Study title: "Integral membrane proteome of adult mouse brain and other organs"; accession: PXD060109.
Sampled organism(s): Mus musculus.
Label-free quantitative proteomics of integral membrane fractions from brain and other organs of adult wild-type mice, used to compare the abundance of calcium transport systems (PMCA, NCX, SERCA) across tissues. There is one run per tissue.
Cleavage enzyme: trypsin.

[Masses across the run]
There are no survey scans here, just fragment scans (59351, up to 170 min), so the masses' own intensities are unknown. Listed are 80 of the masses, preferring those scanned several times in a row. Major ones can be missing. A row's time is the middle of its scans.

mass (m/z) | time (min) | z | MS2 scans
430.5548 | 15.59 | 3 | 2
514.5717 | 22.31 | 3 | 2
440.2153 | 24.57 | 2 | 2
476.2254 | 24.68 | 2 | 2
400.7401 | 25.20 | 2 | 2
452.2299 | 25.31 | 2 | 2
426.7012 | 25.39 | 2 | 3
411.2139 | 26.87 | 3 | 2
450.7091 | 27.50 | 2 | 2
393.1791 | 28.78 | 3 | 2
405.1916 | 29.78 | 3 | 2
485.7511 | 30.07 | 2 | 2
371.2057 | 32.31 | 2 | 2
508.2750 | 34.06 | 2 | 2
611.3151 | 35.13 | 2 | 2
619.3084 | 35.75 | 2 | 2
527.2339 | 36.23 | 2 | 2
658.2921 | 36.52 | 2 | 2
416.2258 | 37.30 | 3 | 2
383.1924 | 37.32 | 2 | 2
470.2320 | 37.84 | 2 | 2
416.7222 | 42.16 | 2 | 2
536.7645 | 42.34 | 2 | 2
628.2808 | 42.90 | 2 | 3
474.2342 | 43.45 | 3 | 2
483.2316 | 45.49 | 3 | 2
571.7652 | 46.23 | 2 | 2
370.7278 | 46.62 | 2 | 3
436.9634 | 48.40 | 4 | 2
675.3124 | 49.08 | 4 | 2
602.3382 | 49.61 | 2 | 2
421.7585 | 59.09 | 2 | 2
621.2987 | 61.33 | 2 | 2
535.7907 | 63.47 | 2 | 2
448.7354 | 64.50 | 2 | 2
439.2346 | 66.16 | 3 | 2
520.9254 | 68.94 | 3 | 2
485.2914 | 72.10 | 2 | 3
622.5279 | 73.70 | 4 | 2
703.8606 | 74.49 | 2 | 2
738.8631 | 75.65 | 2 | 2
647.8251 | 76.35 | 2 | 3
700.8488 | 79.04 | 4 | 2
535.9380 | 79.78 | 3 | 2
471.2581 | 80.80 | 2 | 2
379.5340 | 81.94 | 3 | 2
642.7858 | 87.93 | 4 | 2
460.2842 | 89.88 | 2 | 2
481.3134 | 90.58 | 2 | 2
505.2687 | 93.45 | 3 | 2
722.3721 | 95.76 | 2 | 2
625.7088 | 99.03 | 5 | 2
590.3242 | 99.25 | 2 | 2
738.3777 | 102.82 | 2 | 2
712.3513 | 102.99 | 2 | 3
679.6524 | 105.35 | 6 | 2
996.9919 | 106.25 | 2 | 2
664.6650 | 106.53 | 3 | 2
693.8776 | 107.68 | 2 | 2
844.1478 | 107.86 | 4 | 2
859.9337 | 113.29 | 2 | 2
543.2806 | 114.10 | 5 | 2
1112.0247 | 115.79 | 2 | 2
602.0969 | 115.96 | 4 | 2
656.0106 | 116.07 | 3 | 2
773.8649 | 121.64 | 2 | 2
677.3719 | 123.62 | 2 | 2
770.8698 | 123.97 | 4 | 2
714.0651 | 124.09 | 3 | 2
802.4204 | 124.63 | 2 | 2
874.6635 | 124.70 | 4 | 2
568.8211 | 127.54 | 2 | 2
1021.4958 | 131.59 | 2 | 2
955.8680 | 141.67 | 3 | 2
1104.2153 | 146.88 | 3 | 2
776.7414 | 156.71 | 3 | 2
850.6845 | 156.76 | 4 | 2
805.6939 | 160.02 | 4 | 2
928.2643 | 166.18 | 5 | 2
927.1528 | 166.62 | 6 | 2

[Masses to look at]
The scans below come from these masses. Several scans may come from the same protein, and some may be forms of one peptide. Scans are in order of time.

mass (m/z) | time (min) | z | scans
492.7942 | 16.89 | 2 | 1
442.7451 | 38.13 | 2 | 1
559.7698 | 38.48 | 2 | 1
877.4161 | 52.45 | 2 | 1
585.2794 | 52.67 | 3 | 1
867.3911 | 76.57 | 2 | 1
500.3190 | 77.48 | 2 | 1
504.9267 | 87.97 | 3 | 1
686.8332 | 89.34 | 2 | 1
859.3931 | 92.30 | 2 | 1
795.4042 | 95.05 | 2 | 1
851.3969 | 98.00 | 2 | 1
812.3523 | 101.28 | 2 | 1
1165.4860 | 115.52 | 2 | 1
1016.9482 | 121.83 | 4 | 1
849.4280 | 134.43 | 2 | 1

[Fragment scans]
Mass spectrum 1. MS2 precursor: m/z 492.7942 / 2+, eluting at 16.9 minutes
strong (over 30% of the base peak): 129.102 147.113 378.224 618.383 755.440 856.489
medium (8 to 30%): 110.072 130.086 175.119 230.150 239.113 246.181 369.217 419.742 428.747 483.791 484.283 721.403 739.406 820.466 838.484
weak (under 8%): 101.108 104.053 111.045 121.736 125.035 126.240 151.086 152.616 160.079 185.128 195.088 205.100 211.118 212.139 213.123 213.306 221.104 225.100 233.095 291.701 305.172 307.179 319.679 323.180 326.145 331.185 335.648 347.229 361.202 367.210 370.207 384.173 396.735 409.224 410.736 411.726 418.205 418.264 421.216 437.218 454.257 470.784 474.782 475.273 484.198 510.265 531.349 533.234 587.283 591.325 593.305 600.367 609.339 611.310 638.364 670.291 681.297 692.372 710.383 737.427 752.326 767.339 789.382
Peak assignments: 101.11 = a1, 110.07 = immonium H, 129.10 = y1-H2O, 130.09 = y1-NH3, 147.11 = y1, 185.13 = internal LA, 211.12 = internal TH-CO, 212.14 = b2-H2O, 213.12 = b2-NH3, 221.10 = internal TH-H2O, 225.10 = internal HS, 230.15 = b2, 239.11 = internal TH, 246.18 = y2, 319.68 = b6++, 326.15 = internal THS, 347.23 = y3, 361.20 = b7-H2O++, 367.21 = b3, 369.22 = y7-H2O++, 370.21 = b7++, 378.22 = y7++, 410.74 = b8-H2O++, 418.26 = y4, 419.74 = b8++, 428.75 = y8++, 437.22 = b4-NH3, 483.79 = precursor-H2O++, 484.28 = precursor-NH3++, 531.35 = y5, 600.37 = y6-H2O, 618.38 = y6, 638.36 = b6, 721.40 = b7-H2O, 737.43 = y7-H2O, 739.41 = b7, 755.44 = y7, 820.47 = b8-H2O, 838.48 = b8, 856.49 = y8
Top hit: KTHSLATVK (prob. 0.99)

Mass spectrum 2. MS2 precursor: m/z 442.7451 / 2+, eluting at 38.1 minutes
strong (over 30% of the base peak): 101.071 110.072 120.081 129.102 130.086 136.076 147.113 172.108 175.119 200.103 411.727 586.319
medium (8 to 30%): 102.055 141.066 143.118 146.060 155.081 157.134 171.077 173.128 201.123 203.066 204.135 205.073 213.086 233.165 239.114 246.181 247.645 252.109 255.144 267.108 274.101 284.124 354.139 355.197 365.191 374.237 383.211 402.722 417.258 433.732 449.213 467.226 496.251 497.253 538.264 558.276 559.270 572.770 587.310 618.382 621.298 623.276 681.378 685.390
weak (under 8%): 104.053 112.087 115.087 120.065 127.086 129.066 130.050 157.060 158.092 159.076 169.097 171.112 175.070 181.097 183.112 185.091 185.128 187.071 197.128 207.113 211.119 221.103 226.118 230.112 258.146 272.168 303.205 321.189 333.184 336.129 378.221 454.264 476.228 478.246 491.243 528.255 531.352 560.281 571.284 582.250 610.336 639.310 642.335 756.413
Compared with scan 1, the neutral mass is about 100.10 Da lighter. Recurring here: that scan's y1, y2, y5, y6 and y7++. Moved by the same mass: scan 1's b2 to 130.05 (b1 here), b3 to 267.11 (b2 here), b6 to 538.26 (b5 here), b7 to 639.31 (b6 here).
Peak assignments: 102.06 = a1, 110.07 = immonium H, 129.10 = y1-H2O, 130.05 = b1, 130.09 = y1-NH3, 147.11 = y1, 201.12 = y4-NH3++, 239.11 = a2, 246.18 = y2, 267.11 = b2, 336.13 = b3-H2O, 354.14 = b3, 378.22 = y7++, 449.21 = b4-H2O, 467.23 = b4, 531.35 = y5, 538.26 = b5, 618.38 = y6, 621.30 = b6-H2O, 639.31 = b6
Top hit: (+27.99)-THSLATVK (prob. 0.70); T(+27.99)HSLATVK (prob. 0.15)

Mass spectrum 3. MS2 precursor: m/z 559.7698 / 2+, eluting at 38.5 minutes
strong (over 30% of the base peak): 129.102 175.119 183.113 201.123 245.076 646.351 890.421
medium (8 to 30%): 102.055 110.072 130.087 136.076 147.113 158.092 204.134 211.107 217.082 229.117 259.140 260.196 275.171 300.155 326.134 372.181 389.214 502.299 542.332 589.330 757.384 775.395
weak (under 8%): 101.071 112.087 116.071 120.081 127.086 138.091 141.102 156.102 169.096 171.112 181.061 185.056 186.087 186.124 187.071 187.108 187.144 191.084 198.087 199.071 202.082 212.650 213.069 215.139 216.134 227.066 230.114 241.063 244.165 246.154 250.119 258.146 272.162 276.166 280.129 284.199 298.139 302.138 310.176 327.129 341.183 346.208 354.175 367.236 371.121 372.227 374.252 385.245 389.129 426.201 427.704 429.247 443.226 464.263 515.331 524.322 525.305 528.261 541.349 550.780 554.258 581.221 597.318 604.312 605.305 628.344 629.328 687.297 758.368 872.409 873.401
Peak assignments: 102.06 = a1, 129.10 = y1-H2O, 130.09 = y1-NH3, 147.11 = y1, 158.09 = internal NA-CO, 186.09 = internal NA, 186.12 = y2-H2O, 187.07 = internal EG, 187.11 = y2-NH3, 201.12 = a2, 204.13 = y2, 211.11 = b2-H2O, 217.08 = internal DE-CO, 227.07 = internal DE-H2O, 229.12 = b2, 245.08 = internal DE, 258.15 = y3-NH3, 275.17 = y3, 326.13 = b3-H2O, 389.13 = internal DEGS, 389.21 = y4, 502.30 = y5, 589.33 = y6, 628.34 = y7-H2O, 629.33 = y7-NH3, 646.35 = y7, 757.38 = y8-H2O, 758.37 = y8-NH3, 775.40 = y8, 872.41 = y9-H2O, 873.40 = y9-NH3, 890.42 = y9
Top hit: EVDEGSLNAGK (prob. 0.99)

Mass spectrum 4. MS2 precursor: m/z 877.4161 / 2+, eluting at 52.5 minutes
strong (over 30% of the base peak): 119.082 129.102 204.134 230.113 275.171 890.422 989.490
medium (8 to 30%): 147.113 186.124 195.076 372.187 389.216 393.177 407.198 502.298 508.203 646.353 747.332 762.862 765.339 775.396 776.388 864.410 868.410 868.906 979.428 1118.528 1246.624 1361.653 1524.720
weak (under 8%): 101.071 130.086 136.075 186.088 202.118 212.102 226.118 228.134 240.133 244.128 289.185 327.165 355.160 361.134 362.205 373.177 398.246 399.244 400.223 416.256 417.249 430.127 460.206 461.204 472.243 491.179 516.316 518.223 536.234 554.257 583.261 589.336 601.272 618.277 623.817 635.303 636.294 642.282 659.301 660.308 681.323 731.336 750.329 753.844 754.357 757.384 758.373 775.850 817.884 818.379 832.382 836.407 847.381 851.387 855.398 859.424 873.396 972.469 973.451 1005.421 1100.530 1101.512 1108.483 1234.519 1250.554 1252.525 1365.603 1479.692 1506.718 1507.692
Relative to scan 3, this peptide measures about 635.29 Da heavier. Recurring here: scan 3's y2, y3, y4, y5, y6, y7, y8 and y9. Shifted by that mass: that scan's b2 to 864.41 (b7 here).
Peak assignments: 101.07 = immonium Q, 129.10 = y1-H2O, 130.09 = y1-NH3, 136.08 = immonium Y, 147.11 = y1, 186.09 = internal NA, 186.12 = y2-H2O, 202.12 = a2, 204.13 = y2, 212.10 = b2-H2O, 228.13 = internal LN, 230.11 = b2, 244.13 = internal DK, 275.17 = y3, 372.19 = y4-NH3, 389.22 = y4, 393.18 = b3, 472.24 = internal DKEV, 491.18 = b4-NH3, 502.30 = y5, 508.20 = b4, 536.23 = internal YDKE, 589.34 = y6, 623.82 = y12++, 636.29 = b5, 646.35 = y7, 681.32 = y13++, 731.34 = b13-H2O++, 747.33 = b6-H2O, 754.36 = y14-NH3++, 757.38 = y8-H2O, 758.37 = y8-NH3, 762.86 = y14++, 765.34 = b6, 775.40 = y8, 775.85 = b14++, 817.88 = y15-H2O++, 818.38 = y15-NH3++, 847.38 = b7-NH3, 864.41 = b7, 868.41 = precursor-H2O++, 868.91 = precursor-NH3++, 873.40 = y9-NH3, 890.42 = y9, 972.47 = y10-NH3, 979.43 = b8, 989.49 = y10, 1100.53 = y11-H2O, 1101.51 = y11-NH3, 1108.48 = b9, 1118.53 = y11, 1234.52 = b11-H2O, 1246.62 = y12, 1252.53 = b11, 1361.65 = y13, 1365.60 = b12, 1506.72 = y14-H2O, 1507.69 = y14-NH3, 1524.72 = y14
Top hit: TQYDKEVDEGSLNAGK (prob. 0.99)

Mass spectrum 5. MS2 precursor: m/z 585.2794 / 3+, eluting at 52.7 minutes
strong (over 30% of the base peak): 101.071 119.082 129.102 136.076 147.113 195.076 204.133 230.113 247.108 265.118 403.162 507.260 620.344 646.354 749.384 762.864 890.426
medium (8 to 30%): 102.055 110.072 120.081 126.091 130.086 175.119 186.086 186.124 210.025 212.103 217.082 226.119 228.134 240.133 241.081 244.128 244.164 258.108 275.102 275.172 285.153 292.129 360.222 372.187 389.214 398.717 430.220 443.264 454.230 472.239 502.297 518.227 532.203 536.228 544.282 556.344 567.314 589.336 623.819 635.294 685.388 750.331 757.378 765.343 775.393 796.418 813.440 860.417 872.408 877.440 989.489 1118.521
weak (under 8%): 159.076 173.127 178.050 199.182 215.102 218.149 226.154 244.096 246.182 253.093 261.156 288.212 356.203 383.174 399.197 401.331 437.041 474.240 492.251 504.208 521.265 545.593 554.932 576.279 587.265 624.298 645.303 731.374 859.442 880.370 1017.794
Same neutral mass as scan 4, at another charge and at about the same time. The peaks in common include scan 4's y6, y7, y8, y9, y10, y11, y12++ and y14++.
Peak assignments: 101.07 = immonium Q, 102.06 = immonium E, 129.10 = y1-H2O, 130.09 = y1-NH3, 136.08 = immonium Y, 147.11 = y1, 186.12 = y2-H2O, 204.13 = y2, 212.10 = b2-H2O, 230.11 = b2, 275.17 = y3, 372.19 = y4-NH3, 383.17 = b6++, 389.21 = y4, 472.24 = internal DKEV, 502.30 = y5, 589.34 = y6, 623.82 = y12++, 646.35 = y7, 757.38 = y8-H2O, 762.86 = y14++, 765.34 = b6, 775.39 = y8, 872.41 = y9-H2O, 890.43 = y9, 989.49 = y10, 1118.52 = y11
Top hit: TQYDKEVDEGSLNAGK (prob. 0.99)

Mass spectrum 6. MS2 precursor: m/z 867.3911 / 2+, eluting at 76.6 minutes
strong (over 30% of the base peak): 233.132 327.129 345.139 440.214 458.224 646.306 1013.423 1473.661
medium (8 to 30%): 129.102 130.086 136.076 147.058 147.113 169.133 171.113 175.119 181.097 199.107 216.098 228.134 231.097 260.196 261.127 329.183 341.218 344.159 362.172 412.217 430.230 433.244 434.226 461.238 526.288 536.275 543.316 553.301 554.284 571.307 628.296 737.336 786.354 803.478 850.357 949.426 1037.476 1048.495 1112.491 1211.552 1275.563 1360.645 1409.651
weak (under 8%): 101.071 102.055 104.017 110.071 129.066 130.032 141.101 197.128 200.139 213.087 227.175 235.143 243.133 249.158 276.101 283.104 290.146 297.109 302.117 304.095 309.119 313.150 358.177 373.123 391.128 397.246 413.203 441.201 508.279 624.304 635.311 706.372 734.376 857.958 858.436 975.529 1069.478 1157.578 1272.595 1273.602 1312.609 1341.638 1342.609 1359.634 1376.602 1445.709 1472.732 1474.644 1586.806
Peak assignments: 102.06 = immonium E, 129.10 = y1-H2O, 130.09 = y1-NH3, 136.08 = immonium Y, 147.11 = y1, 197.13 = b2-CH4SO, 233.13 = a2, 261.13 = b2, 302.12 = internal GM(+15.99)P, 344.16 = internal PTY-H2O, 358.18 = b3, 362.17 = internal PTY, 434.23 = y4, 461.24 = internal PTYV, 624.30 = internal PTYVY, 628.30 = y6-H2O, 646.31 = y6, 737.34 = y13++, 850.36 = y8, 949.43 = y9-CH4SO, 1013.42 = y9, 1048.50 = y10-CH4SO, 1112.49 = y10, 1211.55 = y11-CH4SO, 1275.56 = y11, 1312.61 = y12-CH4SO, 1376.60 = y12, 1409.65 = y13-CH4SO, 1473.66 = y13
Top hit: M(+15.99)LPTYVYGM(+15.99)PDGTEK (prob. 0.99)

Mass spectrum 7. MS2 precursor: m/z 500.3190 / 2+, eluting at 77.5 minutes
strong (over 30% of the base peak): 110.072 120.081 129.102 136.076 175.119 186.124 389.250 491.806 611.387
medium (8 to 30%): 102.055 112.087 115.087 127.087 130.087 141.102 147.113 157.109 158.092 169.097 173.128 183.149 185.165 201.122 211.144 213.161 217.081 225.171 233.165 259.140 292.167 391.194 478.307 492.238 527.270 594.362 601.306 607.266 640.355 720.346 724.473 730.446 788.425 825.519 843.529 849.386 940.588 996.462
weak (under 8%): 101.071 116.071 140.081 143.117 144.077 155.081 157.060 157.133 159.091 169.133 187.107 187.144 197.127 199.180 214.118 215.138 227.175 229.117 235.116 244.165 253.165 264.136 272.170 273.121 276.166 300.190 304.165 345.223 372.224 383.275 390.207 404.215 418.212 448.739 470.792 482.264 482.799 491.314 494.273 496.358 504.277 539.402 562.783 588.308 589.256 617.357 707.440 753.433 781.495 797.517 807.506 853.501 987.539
Peak assignments: 112.09 = immonium R-NH3, 157.11 = y1-H2O, 158.09 = y1-NH3, 175.12 = y1, 253.17 = b2-NH3, 259.14 = y2-NH3, 276.17 = y2, 372.22 = y3-NH3, 383.28 = b3, 389.25 = y3, 491.31 = precursor-H2O++, 491.81 = precursor-NH3++, 496.36 = b4, 504.28 = y4, 594.36 = b5-NH3, 611.39 = b5, 617.36 = y5, 707.44 = b6-NH3, 724.47 = b6, 730.45 = y6, 807.51 = b7-H2O, 825.52 = b7, 843.53 = y7
Top hit: RILIDLTR (prob. 0.99)
Further peaks fit a co-eluting peptide: NVYKFELDTSER, 3+, precursor 500.92. Ions: 214.12 = b2, 391.19 = y3, 492.24 = y4, 607.27 = y5, 996.46 = y8

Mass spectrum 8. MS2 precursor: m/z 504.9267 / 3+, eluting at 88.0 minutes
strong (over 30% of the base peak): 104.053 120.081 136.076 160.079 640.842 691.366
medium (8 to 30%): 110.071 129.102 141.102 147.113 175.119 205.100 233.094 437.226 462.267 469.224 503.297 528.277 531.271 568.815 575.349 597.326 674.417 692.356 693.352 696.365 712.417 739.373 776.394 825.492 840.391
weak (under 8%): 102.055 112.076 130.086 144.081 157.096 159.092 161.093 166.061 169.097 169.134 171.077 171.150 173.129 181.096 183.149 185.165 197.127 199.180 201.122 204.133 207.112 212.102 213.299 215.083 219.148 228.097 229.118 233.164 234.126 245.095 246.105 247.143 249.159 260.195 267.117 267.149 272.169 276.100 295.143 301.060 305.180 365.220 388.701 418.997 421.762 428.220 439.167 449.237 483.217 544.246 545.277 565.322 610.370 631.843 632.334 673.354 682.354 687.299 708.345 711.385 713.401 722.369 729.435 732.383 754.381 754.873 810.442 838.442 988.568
Peak assignments: 102.06 = immonium E, 104.05 = immonium M, 136.08 = immonium Y, 175.12 = y1, 205.10 = a2, 215.08 = b2-H2O, 233.09 = b2, 276.10 = internal SGM, 365.22 = y6++, 421.76 = y7++, 439.17 = internal SGMY, 503.30 = y8++, 568.82 = y9++, 597.33 = y10++, 631.84 = y11-H2O++, 632.33 = y11-NH3++, 640.84 = y11++, 682.35 = y12-H2O++, 691.37 = y12++, 729.44 = y6, 825.49 = y7-NH3
Top hit: MTSGMYLGEIVRR (prob. 0.99)

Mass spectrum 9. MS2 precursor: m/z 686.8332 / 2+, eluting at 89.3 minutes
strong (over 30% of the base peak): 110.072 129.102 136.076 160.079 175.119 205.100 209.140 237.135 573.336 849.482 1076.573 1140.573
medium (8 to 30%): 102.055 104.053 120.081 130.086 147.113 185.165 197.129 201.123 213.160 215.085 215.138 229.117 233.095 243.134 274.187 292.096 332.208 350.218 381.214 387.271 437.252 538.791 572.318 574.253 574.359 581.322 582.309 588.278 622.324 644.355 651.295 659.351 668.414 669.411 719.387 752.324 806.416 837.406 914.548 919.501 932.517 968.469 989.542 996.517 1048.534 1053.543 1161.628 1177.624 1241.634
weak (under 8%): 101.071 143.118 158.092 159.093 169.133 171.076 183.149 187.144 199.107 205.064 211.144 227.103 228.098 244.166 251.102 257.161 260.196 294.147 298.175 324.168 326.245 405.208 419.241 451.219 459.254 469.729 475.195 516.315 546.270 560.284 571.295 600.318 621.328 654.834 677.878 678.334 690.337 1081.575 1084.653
Peak assignments: 102.06 = immonium E, 104.05 = immonium M, 136.08 = immonium Y, 158.09 = y1-NH3, 175.12 = y1, 205.10 = a2, 215.09 = b2-H2O, 233.10 = b2, 257.16 = y2-NH3, 274.19 = y2, 292.10 = internal SGM(+15.99), 387.27 = y3, 516.32 = y4, 573.34 = y5, 654.83 = precursor-CH4SO++, 668.41 = y6-H2O, 849.48 = y7, 932.52 = y8-CH4SO, 989.54 = y9-CH4SO, 996.52 = y8, 1053.54 = y9, 1076.57 = y10-CH4SO, 1140.57 = y10, 1177.62 = y11-CH4SO
Top hit: MTSGM(+15.99)YLGEIVR (prob. 0.99)
Further peaks fit a co-eluting peptide: LVLELSGEMVRK, 2+, precursor 687.39. Ions: 147.11 = y1, 213.16 = b2, 326.25 = b3, 719.39 = y6, 806.42 = y7, 919.50 = y8, 1161.63 = y10

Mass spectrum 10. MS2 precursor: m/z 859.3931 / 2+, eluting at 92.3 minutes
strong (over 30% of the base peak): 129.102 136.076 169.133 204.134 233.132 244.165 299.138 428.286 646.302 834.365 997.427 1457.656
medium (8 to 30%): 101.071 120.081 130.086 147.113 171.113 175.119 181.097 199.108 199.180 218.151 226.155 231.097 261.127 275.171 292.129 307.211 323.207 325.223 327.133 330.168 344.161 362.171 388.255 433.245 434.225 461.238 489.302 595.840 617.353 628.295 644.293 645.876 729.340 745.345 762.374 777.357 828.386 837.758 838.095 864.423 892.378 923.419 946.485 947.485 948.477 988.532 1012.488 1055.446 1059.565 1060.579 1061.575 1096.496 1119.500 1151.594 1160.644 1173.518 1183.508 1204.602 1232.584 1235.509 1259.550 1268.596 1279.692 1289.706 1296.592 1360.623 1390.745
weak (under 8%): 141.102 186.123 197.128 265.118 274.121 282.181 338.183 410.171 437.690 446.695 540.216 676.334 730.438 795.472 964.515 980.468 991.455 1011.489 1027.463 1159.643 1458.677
Against scan 6, this peptide measures about 16.00 Da lighter. Recurring here: scan 6's b2, y1, y4 and y6. Moved by the same mass: that scan's y8 to 834.37, y9 to 997.43, y10 to 1096.50, y11 to 1259.55, y12 to 1360.62.
Peak assignments: 129.10 = y1-H2O, 130.09 = y1-NH3, 136.08 = immonium Y, 147.11 = y1, 197.13 = b2-CH4SO, 233.13 = a2, 261.13 = b2, 344.16 = internal PTY-H2O, 362.17 = internal PTY, 434.23 = y4, 461.24 = internal PTYV, 628.30 = y6-H2O, 646.30 = y6, 729.34 = y13++, 834.37 = y8, 923.42 = b8-H2O, 997.43 = y9, 1096.50 = y10, 1259.55 = y11, 1360.62 = y12, 1457.66 = y13
Top hit: M(+15.99)LPTYVYGMPDGTEK (prob. 0.99)
Further peaks fit a co-eluting peptide: SRAEAETM(+15.99)YQIKYEELQTLAGK, 3+, precursor 859.10. Ions: 204.13 = y2, 275.17 = y3, 388.26 = y4, 489.30 = y5, 745.35 = b7, 892.38 = b8, 988.53 = y9, 1055.45 = b9, 1151.59 = y10, 1183.51 = b10, 1279.69 = y11, 1296.59 = b11

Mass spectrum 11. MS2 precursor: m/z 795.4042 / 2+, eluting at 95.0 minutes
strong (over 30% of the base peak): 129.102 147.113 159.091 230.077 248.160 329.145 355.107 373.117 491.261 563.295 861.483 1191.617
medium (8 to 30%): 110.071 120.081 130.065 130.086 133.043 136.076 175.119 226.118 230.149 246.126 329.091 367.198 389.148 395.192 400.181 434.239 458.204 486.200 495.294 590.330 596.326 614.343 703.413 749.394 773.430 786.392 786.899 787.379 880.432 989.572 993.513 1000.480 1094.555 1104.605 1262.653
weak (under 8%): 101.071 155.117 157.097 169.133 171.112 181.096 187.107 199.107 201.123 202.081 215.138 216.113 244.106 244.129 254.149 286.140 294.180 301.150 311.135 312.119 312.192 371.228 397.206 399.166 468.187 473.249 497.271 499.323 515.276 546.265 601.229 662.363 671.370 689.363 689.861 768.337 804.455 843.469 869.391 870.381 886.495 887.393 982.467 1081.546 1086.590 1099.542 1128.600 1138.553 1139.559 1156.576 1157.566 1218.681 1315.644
Peak assignments: 101.07 = immonium Q, 129.10 = y1-H2O, 130.09 = y1-NH3, 133.04 = immonium C(cam), 147.11 = y1, 157.10 = internal VG, 159.09 = immonium W, 215.14 = internal TL, 216.11 = internal GW-CO, 230.15 = y2-H2O, 244.11 = internal GW, 244.13 = internal DK, 248.16 = y2, 301.15 = internal DKG, 355.11 = b3-H2O, 371.23 = internal GTLV, 373.12 = b3, 389.15 = internal C(+57.02)ID, 434.24 = y3, 458.20 = a4, 468.19 = b4-H2O, 473.25 = y4-H2O, 486.20 = b4, 491.26 = y4, 495.29 = y9++, 590.33 = y5, 601.23 = b5, 689.36 = y12++, 689.86 = y12++ isotope, 703.41 = y6, 768.34 = b7-H2O, 786.39 = precursor-H2O++, 804.46 = y7, 843.47 = y8-H2O, 861.48 = y8, 887.39 = b8, 982.47 = b9-H2O, 989.57 = y9, 1000.48 = b9, 1086.59 = y10-H2O, 1099.54 = b10, 1104.61 = y10, 1138.55 = b11-H2O, 1139.56 = b11-H2O isotope, 1156.58 = b11
Top hit: (-17.03)-QTC(+57.02)IDKGTLVGWTK (prob. 0.99)

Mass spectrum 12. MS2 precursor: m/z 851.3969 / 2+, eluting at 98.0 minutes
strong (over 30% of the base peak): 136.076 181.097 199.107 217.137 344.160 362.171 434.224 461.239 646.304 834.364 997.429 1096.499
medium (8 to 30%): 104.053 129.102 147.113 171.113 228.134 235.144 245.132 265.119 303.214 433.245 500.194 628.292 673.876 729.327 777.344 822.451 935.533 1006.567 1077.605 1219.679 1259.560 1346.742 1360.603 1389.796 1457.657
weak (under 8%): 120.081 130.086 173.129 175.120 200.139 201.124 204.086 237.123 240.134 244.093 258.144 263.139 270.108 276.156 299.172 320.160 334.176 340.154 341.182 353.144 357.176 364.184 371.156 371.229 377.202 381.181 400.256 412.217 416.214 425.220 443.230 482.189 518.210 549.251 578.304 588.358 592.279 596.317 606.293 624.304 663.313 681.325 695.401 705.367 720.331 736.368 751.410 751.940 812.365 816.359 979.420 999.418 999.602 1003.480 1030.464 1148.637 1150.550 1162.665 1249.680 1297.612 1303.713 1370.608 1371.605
Relative to scan 10, this peptide measures about 15.99 Da lighter. Recurring here: that scan's y6, y8, y9, y10, y11, y12, y13 and y13++. Moved by the same mass: scan 10's b2 to 245.13.
Peak assignments: 104.05 = immonium M, 129.10 = y1-H2O, 130.09 = y1-NH3, 136.08 = immonium Y, 147.11 = y1, 171.11 = internal PT-CO, 181.10 = internal PT-H2O, 199.11 = internal PT, 217.14 = a2, 235.14 = internal YV-CO, 237.12 = internal TY-CO, 245.13 = b2, 258.14 = y2-H2O, 263.14 = internal YV, 265.12 = internal TY, 270.11 = internal PDG, 276.16 = y2, 320.16 = internal VYG, 344.16 = internal PTY-H2O, 362.17 = internal PTY, 364.18 = internal TYV, 371.16 = internal PDGT, 377.20 = y3, 416.21 = y4-H2O, 425.22 = b4-H2O, 434.22 = y4, 443.23 = b4, 461.24 = internal PTYV, 500.19 = internal PDGTE, 549.25 = y5, 578.30 = a5, 606.29 = b5, 624.30 = internal PTYVY, 628.29 = y6-H2O, 646.30 = y6, 681.33 = internal PTYVYG, 705.37 = b6, 720.33 = y13-H2O++, 729.33 = y13++, 777.34 = y7, 816.36 = y8-H2O, 834.36 = y8, 979.42 = y9-H2O, 997.43 = y9, 1096.50 = y10, 1259.56 = y11, 1360.60 = y12, 1457.66 = y13
Top hit: MLPTYVYGMPDGTEK (prob. 0.99)

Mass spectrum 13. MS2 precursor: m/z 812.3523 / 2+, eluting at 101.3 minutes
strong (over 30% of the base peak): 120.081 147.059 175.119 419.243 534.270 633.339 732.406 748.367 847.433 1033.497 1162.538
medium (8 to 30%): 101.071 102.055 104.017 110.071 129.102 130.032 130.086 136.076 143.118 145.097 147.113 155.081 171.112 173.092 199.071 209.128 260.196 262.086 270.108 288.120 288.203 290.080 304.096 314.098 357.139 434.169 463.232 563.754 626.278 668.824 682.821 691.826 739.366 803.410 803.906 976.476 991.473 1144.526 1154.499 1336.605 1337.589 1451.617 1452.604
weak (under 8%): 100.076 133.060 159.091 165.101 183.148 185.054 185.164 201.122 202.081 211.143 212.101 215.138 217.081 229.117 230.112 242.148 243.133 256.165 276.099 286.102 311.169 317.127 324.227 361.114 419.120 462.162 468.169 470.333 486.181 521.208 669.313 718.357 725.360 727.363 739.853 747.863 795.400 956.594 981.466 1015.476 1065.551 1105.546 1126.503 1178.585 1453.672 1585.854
Peak assignments: 102.06 = immonium E, 145.10 = a2, 155.08 = b2-H2O, 173.09 = b2, 175.12 = y1, 270.11 = b3-H2O, 288.12 = b3, 288.20 = y2, 361.11 = internal C(+71.04)EG, 419.12 = internal DC(+71.04)E, 419.24 = y3, 434.17 = a4, 462.16 = b4, 534.27 = y4, 633.34 = y5, 732.41 = y6, 847.43 = y7, 976.48 = y8, 1033.50 = y9, 1144.53 = y10-H2O, 1162.54 = y10, 1451.62 = y12
Top hit: ATDC(+71.04)EGEDVVDMLR (prob. 0.90)

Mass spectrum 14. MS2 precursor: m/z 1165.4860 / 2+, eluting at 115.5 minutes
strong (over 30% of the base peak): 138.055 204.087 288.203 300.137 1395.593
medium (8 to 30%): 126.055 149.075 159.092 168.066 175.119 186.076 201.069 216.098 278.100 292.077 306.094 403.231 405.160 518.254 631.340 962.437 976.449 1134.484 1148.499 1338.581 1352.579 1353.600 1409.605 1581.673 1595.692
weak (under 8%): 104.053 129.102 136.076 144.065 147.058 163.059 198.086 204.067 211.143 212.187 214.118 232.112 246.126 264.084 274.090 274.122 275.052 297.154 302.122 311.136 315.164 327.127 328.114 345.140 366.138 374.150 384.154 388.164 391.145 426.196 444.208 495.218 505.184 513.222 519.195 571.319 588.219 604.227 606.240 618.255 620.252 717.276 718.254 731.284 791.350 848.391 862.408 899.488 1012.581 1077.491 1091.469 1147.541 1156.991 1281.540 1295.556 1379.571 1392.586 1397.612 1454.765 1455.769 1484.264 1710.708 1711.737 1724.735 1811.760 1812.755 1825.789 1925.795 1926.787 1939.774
Peak assignments: 104.05 = immonium M, 159.09 = immonium W, 175.12 = y1, 198.09 = internal NT-H2O, 214.12 = internal VN, 216.10 = internal NT, 246.13 = internal C(+71.04)V-CO, 274.12 = internal C(+71.04)V, 278.10 = a2, 288.20 = y2, 297.15 = internal VNT-H2O, 306.09 = b2, 315.16 = internal VNT, 327.13 = internal NTE-H2O, 345.14 = internal NTE, 388.16 = internal C(+71.04)VN, 403.23 = y3, 405.16 = b3, 444.21 = internal VNTE, 518.25 = y4, 620.25 = b5, 631.34 = y5, 731.28 = b6-H2O, 791.35 = y14++, 848.39 = y7, 962.44 = y8, 1134.48 = y10, 1281.54 = y11, 1338.58 = y12, 1395.59 = y13, 1581.67 = y14, 1710.71 = y15, 1811.76 = y16, 1812.76 = y16 isotope, 1925.80 = y17, 1926.79 = y17 isotope
Top hit: MC(+71.04)VNTEWGGFGDNGC(+57.02)IDDIR (prob. 0.75)

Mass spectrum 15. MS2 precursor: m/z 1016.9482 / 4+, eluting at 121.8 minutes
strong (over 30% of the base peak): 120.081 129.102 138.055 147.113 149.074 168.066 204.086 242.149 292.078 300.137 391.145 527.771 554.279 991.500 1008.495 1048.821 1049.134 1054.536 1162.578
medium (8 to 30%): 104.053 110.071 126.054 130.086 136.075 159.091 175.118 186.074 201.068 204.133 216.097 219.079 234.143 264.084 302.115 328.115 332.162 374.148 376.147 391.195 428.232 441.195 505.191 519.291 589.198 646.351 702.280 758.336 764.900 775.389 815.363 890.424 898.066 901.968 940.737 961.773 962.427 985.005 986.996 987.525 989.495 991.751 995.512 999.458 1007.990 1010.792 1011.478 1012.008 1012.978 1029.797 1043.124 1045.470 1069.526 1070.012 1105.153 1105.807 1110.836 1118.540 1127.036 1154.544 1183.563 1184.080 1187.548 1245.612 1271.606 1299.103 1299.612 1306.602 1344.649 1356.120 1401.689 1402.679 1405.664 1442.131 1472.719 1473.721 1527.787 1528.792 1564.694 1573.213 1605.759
Against scan 4, the neutral mass is about 2310.95 Da heavier. Recurring here: scan 4's y1, y2, y7, y8, y9, y10 and y11.
Peak assignments: 104.05 = immonium M, 120.08 = immonium F, 129.10 = y1-H2O, 130.09 = y1-NH3, 136.08 = immonium Y, 147.11 = y1, 159.09 = immonium W, 204.13 = y2, 264.08 = a2, 292.08 = b2, 374.15 = internal C(+57.02)VN, 391.15 = b3, 505.19 = b4, 646.35 = y7, 775.39 = y8, 890.42 = y9, 961.77 = y26+++, 989.50 = y10, 1010.79 = y27+++, 1012.01 = y18++, 1029.80 = y28+++, 1048.82 = y29+++, 1069.53 = y19++, 1110.84 = y30+++, 1118.54 = y11, 1127.04 = y20++, 1183.56 = y21++, 1187.55 = y32+++, 1299.10 = y23++, 1299.61 = y23++ isotope, 1344.65 = y13-NH3, 1356.12 = y24++, 1442.13 = y26++
Top hit: MC(+57.02)VNTEWGGFGDNGC(+71.04)IDDIRTQYDKEVDEGSLNAGK (prob. 0.70)

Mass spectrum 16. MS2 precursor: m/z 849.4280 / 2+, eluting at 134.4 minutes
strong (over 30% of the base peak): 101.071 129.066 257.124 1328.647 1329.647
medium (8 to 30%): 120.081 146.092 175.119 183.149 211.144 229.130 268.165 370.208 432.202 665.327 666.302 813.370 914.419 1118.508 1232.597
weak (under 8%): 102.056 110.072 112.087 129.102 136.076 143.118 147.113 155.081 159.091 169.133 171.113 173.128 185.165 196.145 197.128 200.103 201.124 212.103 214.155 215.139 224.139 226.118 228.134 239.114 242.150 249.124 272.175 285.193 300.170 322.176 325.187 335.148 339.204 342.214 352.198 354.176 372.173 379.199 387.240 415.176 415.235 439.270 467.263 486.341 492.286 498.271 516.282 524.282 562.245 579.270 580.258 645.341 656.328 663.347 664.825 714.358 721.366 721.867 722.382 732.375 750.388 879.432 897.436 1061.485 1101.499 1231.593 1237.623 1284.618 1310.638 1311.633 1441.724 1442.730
Peak assignments: 101.07 = a2, 112.09 = immonium R-NH3, 120.08 = immonium F, 129.07 = b2, 143.12 = internal LG-CO, 171.11 = internal LG, 175.12 = y1, 183.15 = internal LP-CO, 200.10 = internal AQ, 211.14 = internal LP, 214.16 = internal QL-CO, 229.13 = a3, 239.11 = b3-H2O, 242.15 = internal QL, 249.12 = internal FT, 257.12 = b3, 268.17 = internal PLG, 335.15 = y2, 339.20 = internal QLP, 342.21 = a4, 352.20 = b4-H2O, 370.21 = b4, 415.18 = y3-NH3, 415.24 = internal PLGF, 432.20 = y3, 467.26 = b5, 516.28 = internal PLGFT, 562.25 = y4-NH3, 579.27 = y4, 663.35 = internal PLGFTF, 664.83 = y11++, 666.30 = y5, 721.37 = y12++, 721.87 = y12++ isotope, 813.37 = y6, 914.42 = y7, 1061.49 = y8, 1118.51 = y9, 1231.59 = y10, 1232.60 = y10 isotope, 1310.64 = y11-H2O, 1311.63 = y11-H2O isotope, 1328.65 = y11, 1329.65 = y11 isotope, 1441.72 = y12, 1442.73 = y12 isotope
Top hit: GAQLPLGFTFSFPC(+57.02)R (prob. 0.99)

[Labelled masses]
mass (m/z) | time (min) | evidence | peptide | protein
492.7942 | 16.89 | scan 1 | KTHSLATVK | Hkdc1
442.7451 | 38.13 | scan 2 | (+27.99)-THSLATVK (site uncertain) | Hkdc1
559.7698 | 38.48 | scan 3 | EVDEGSLNAGK | Hkdc1
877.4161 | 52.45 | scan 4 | TQYDKEVDEGSLNAGK | Hkdc1
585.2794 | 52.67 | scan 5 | TQYDKEVDEGSLNAGK | Hkdc1
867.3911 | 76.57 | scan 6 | M(+15.99)LPTYVYGM(+15.99)PDGTEK | Hkdc1
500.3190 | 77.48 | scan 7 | RILIDLTR | Hkdc1
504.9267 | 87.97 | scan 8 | MTSGMYLGEIVRR | Hkdc1
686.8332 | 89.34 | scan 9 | MTSGM(+15.99)YLGEIVR | Hkdc1
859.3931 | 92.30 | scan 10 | M(+15.99)LPTYVYGMPDGTEK | Hkdc1
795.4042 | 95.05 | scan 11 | (-17.03)-QTC(+57.02)IDKGTLVGWTK | Hkdc1
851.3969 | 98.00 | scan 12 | MLPTYVYGMPDGTEK | Hkdc1
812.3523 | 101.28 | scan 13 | ATDC(+71.04)EGEDVVDMLR | Hkdc1
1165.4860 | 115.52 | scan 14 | MC(+71.04)VNTEWGGFGDNGC(+57.02)IDDIR (uncertain) | Hkdc1, if the peptide is right
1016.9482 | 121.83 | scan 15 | MC(+57.02)VNTEWGGFGDNGC(+71.04)IDDIRTQYDKEVDEGSLNAGK (uncertain) | Hkdc1, if the peptide is right
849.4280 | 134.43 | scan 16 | GAQLPLGFTFSFPC(+57.02)R | Hkdc1

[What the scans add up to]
- Scans 1, 2, 3, 4, 5, 6, 7, 8, 9, 10, 11, 12, 13 and 16: 11 peptides of Hexokinase HKDC1 (Hkdc1, Q91W97). These scans cover residues 502-525, 590-618, 622-635, 720-735 and 741-760 of its 915 residues. Scans 14 and 15 may belong here too.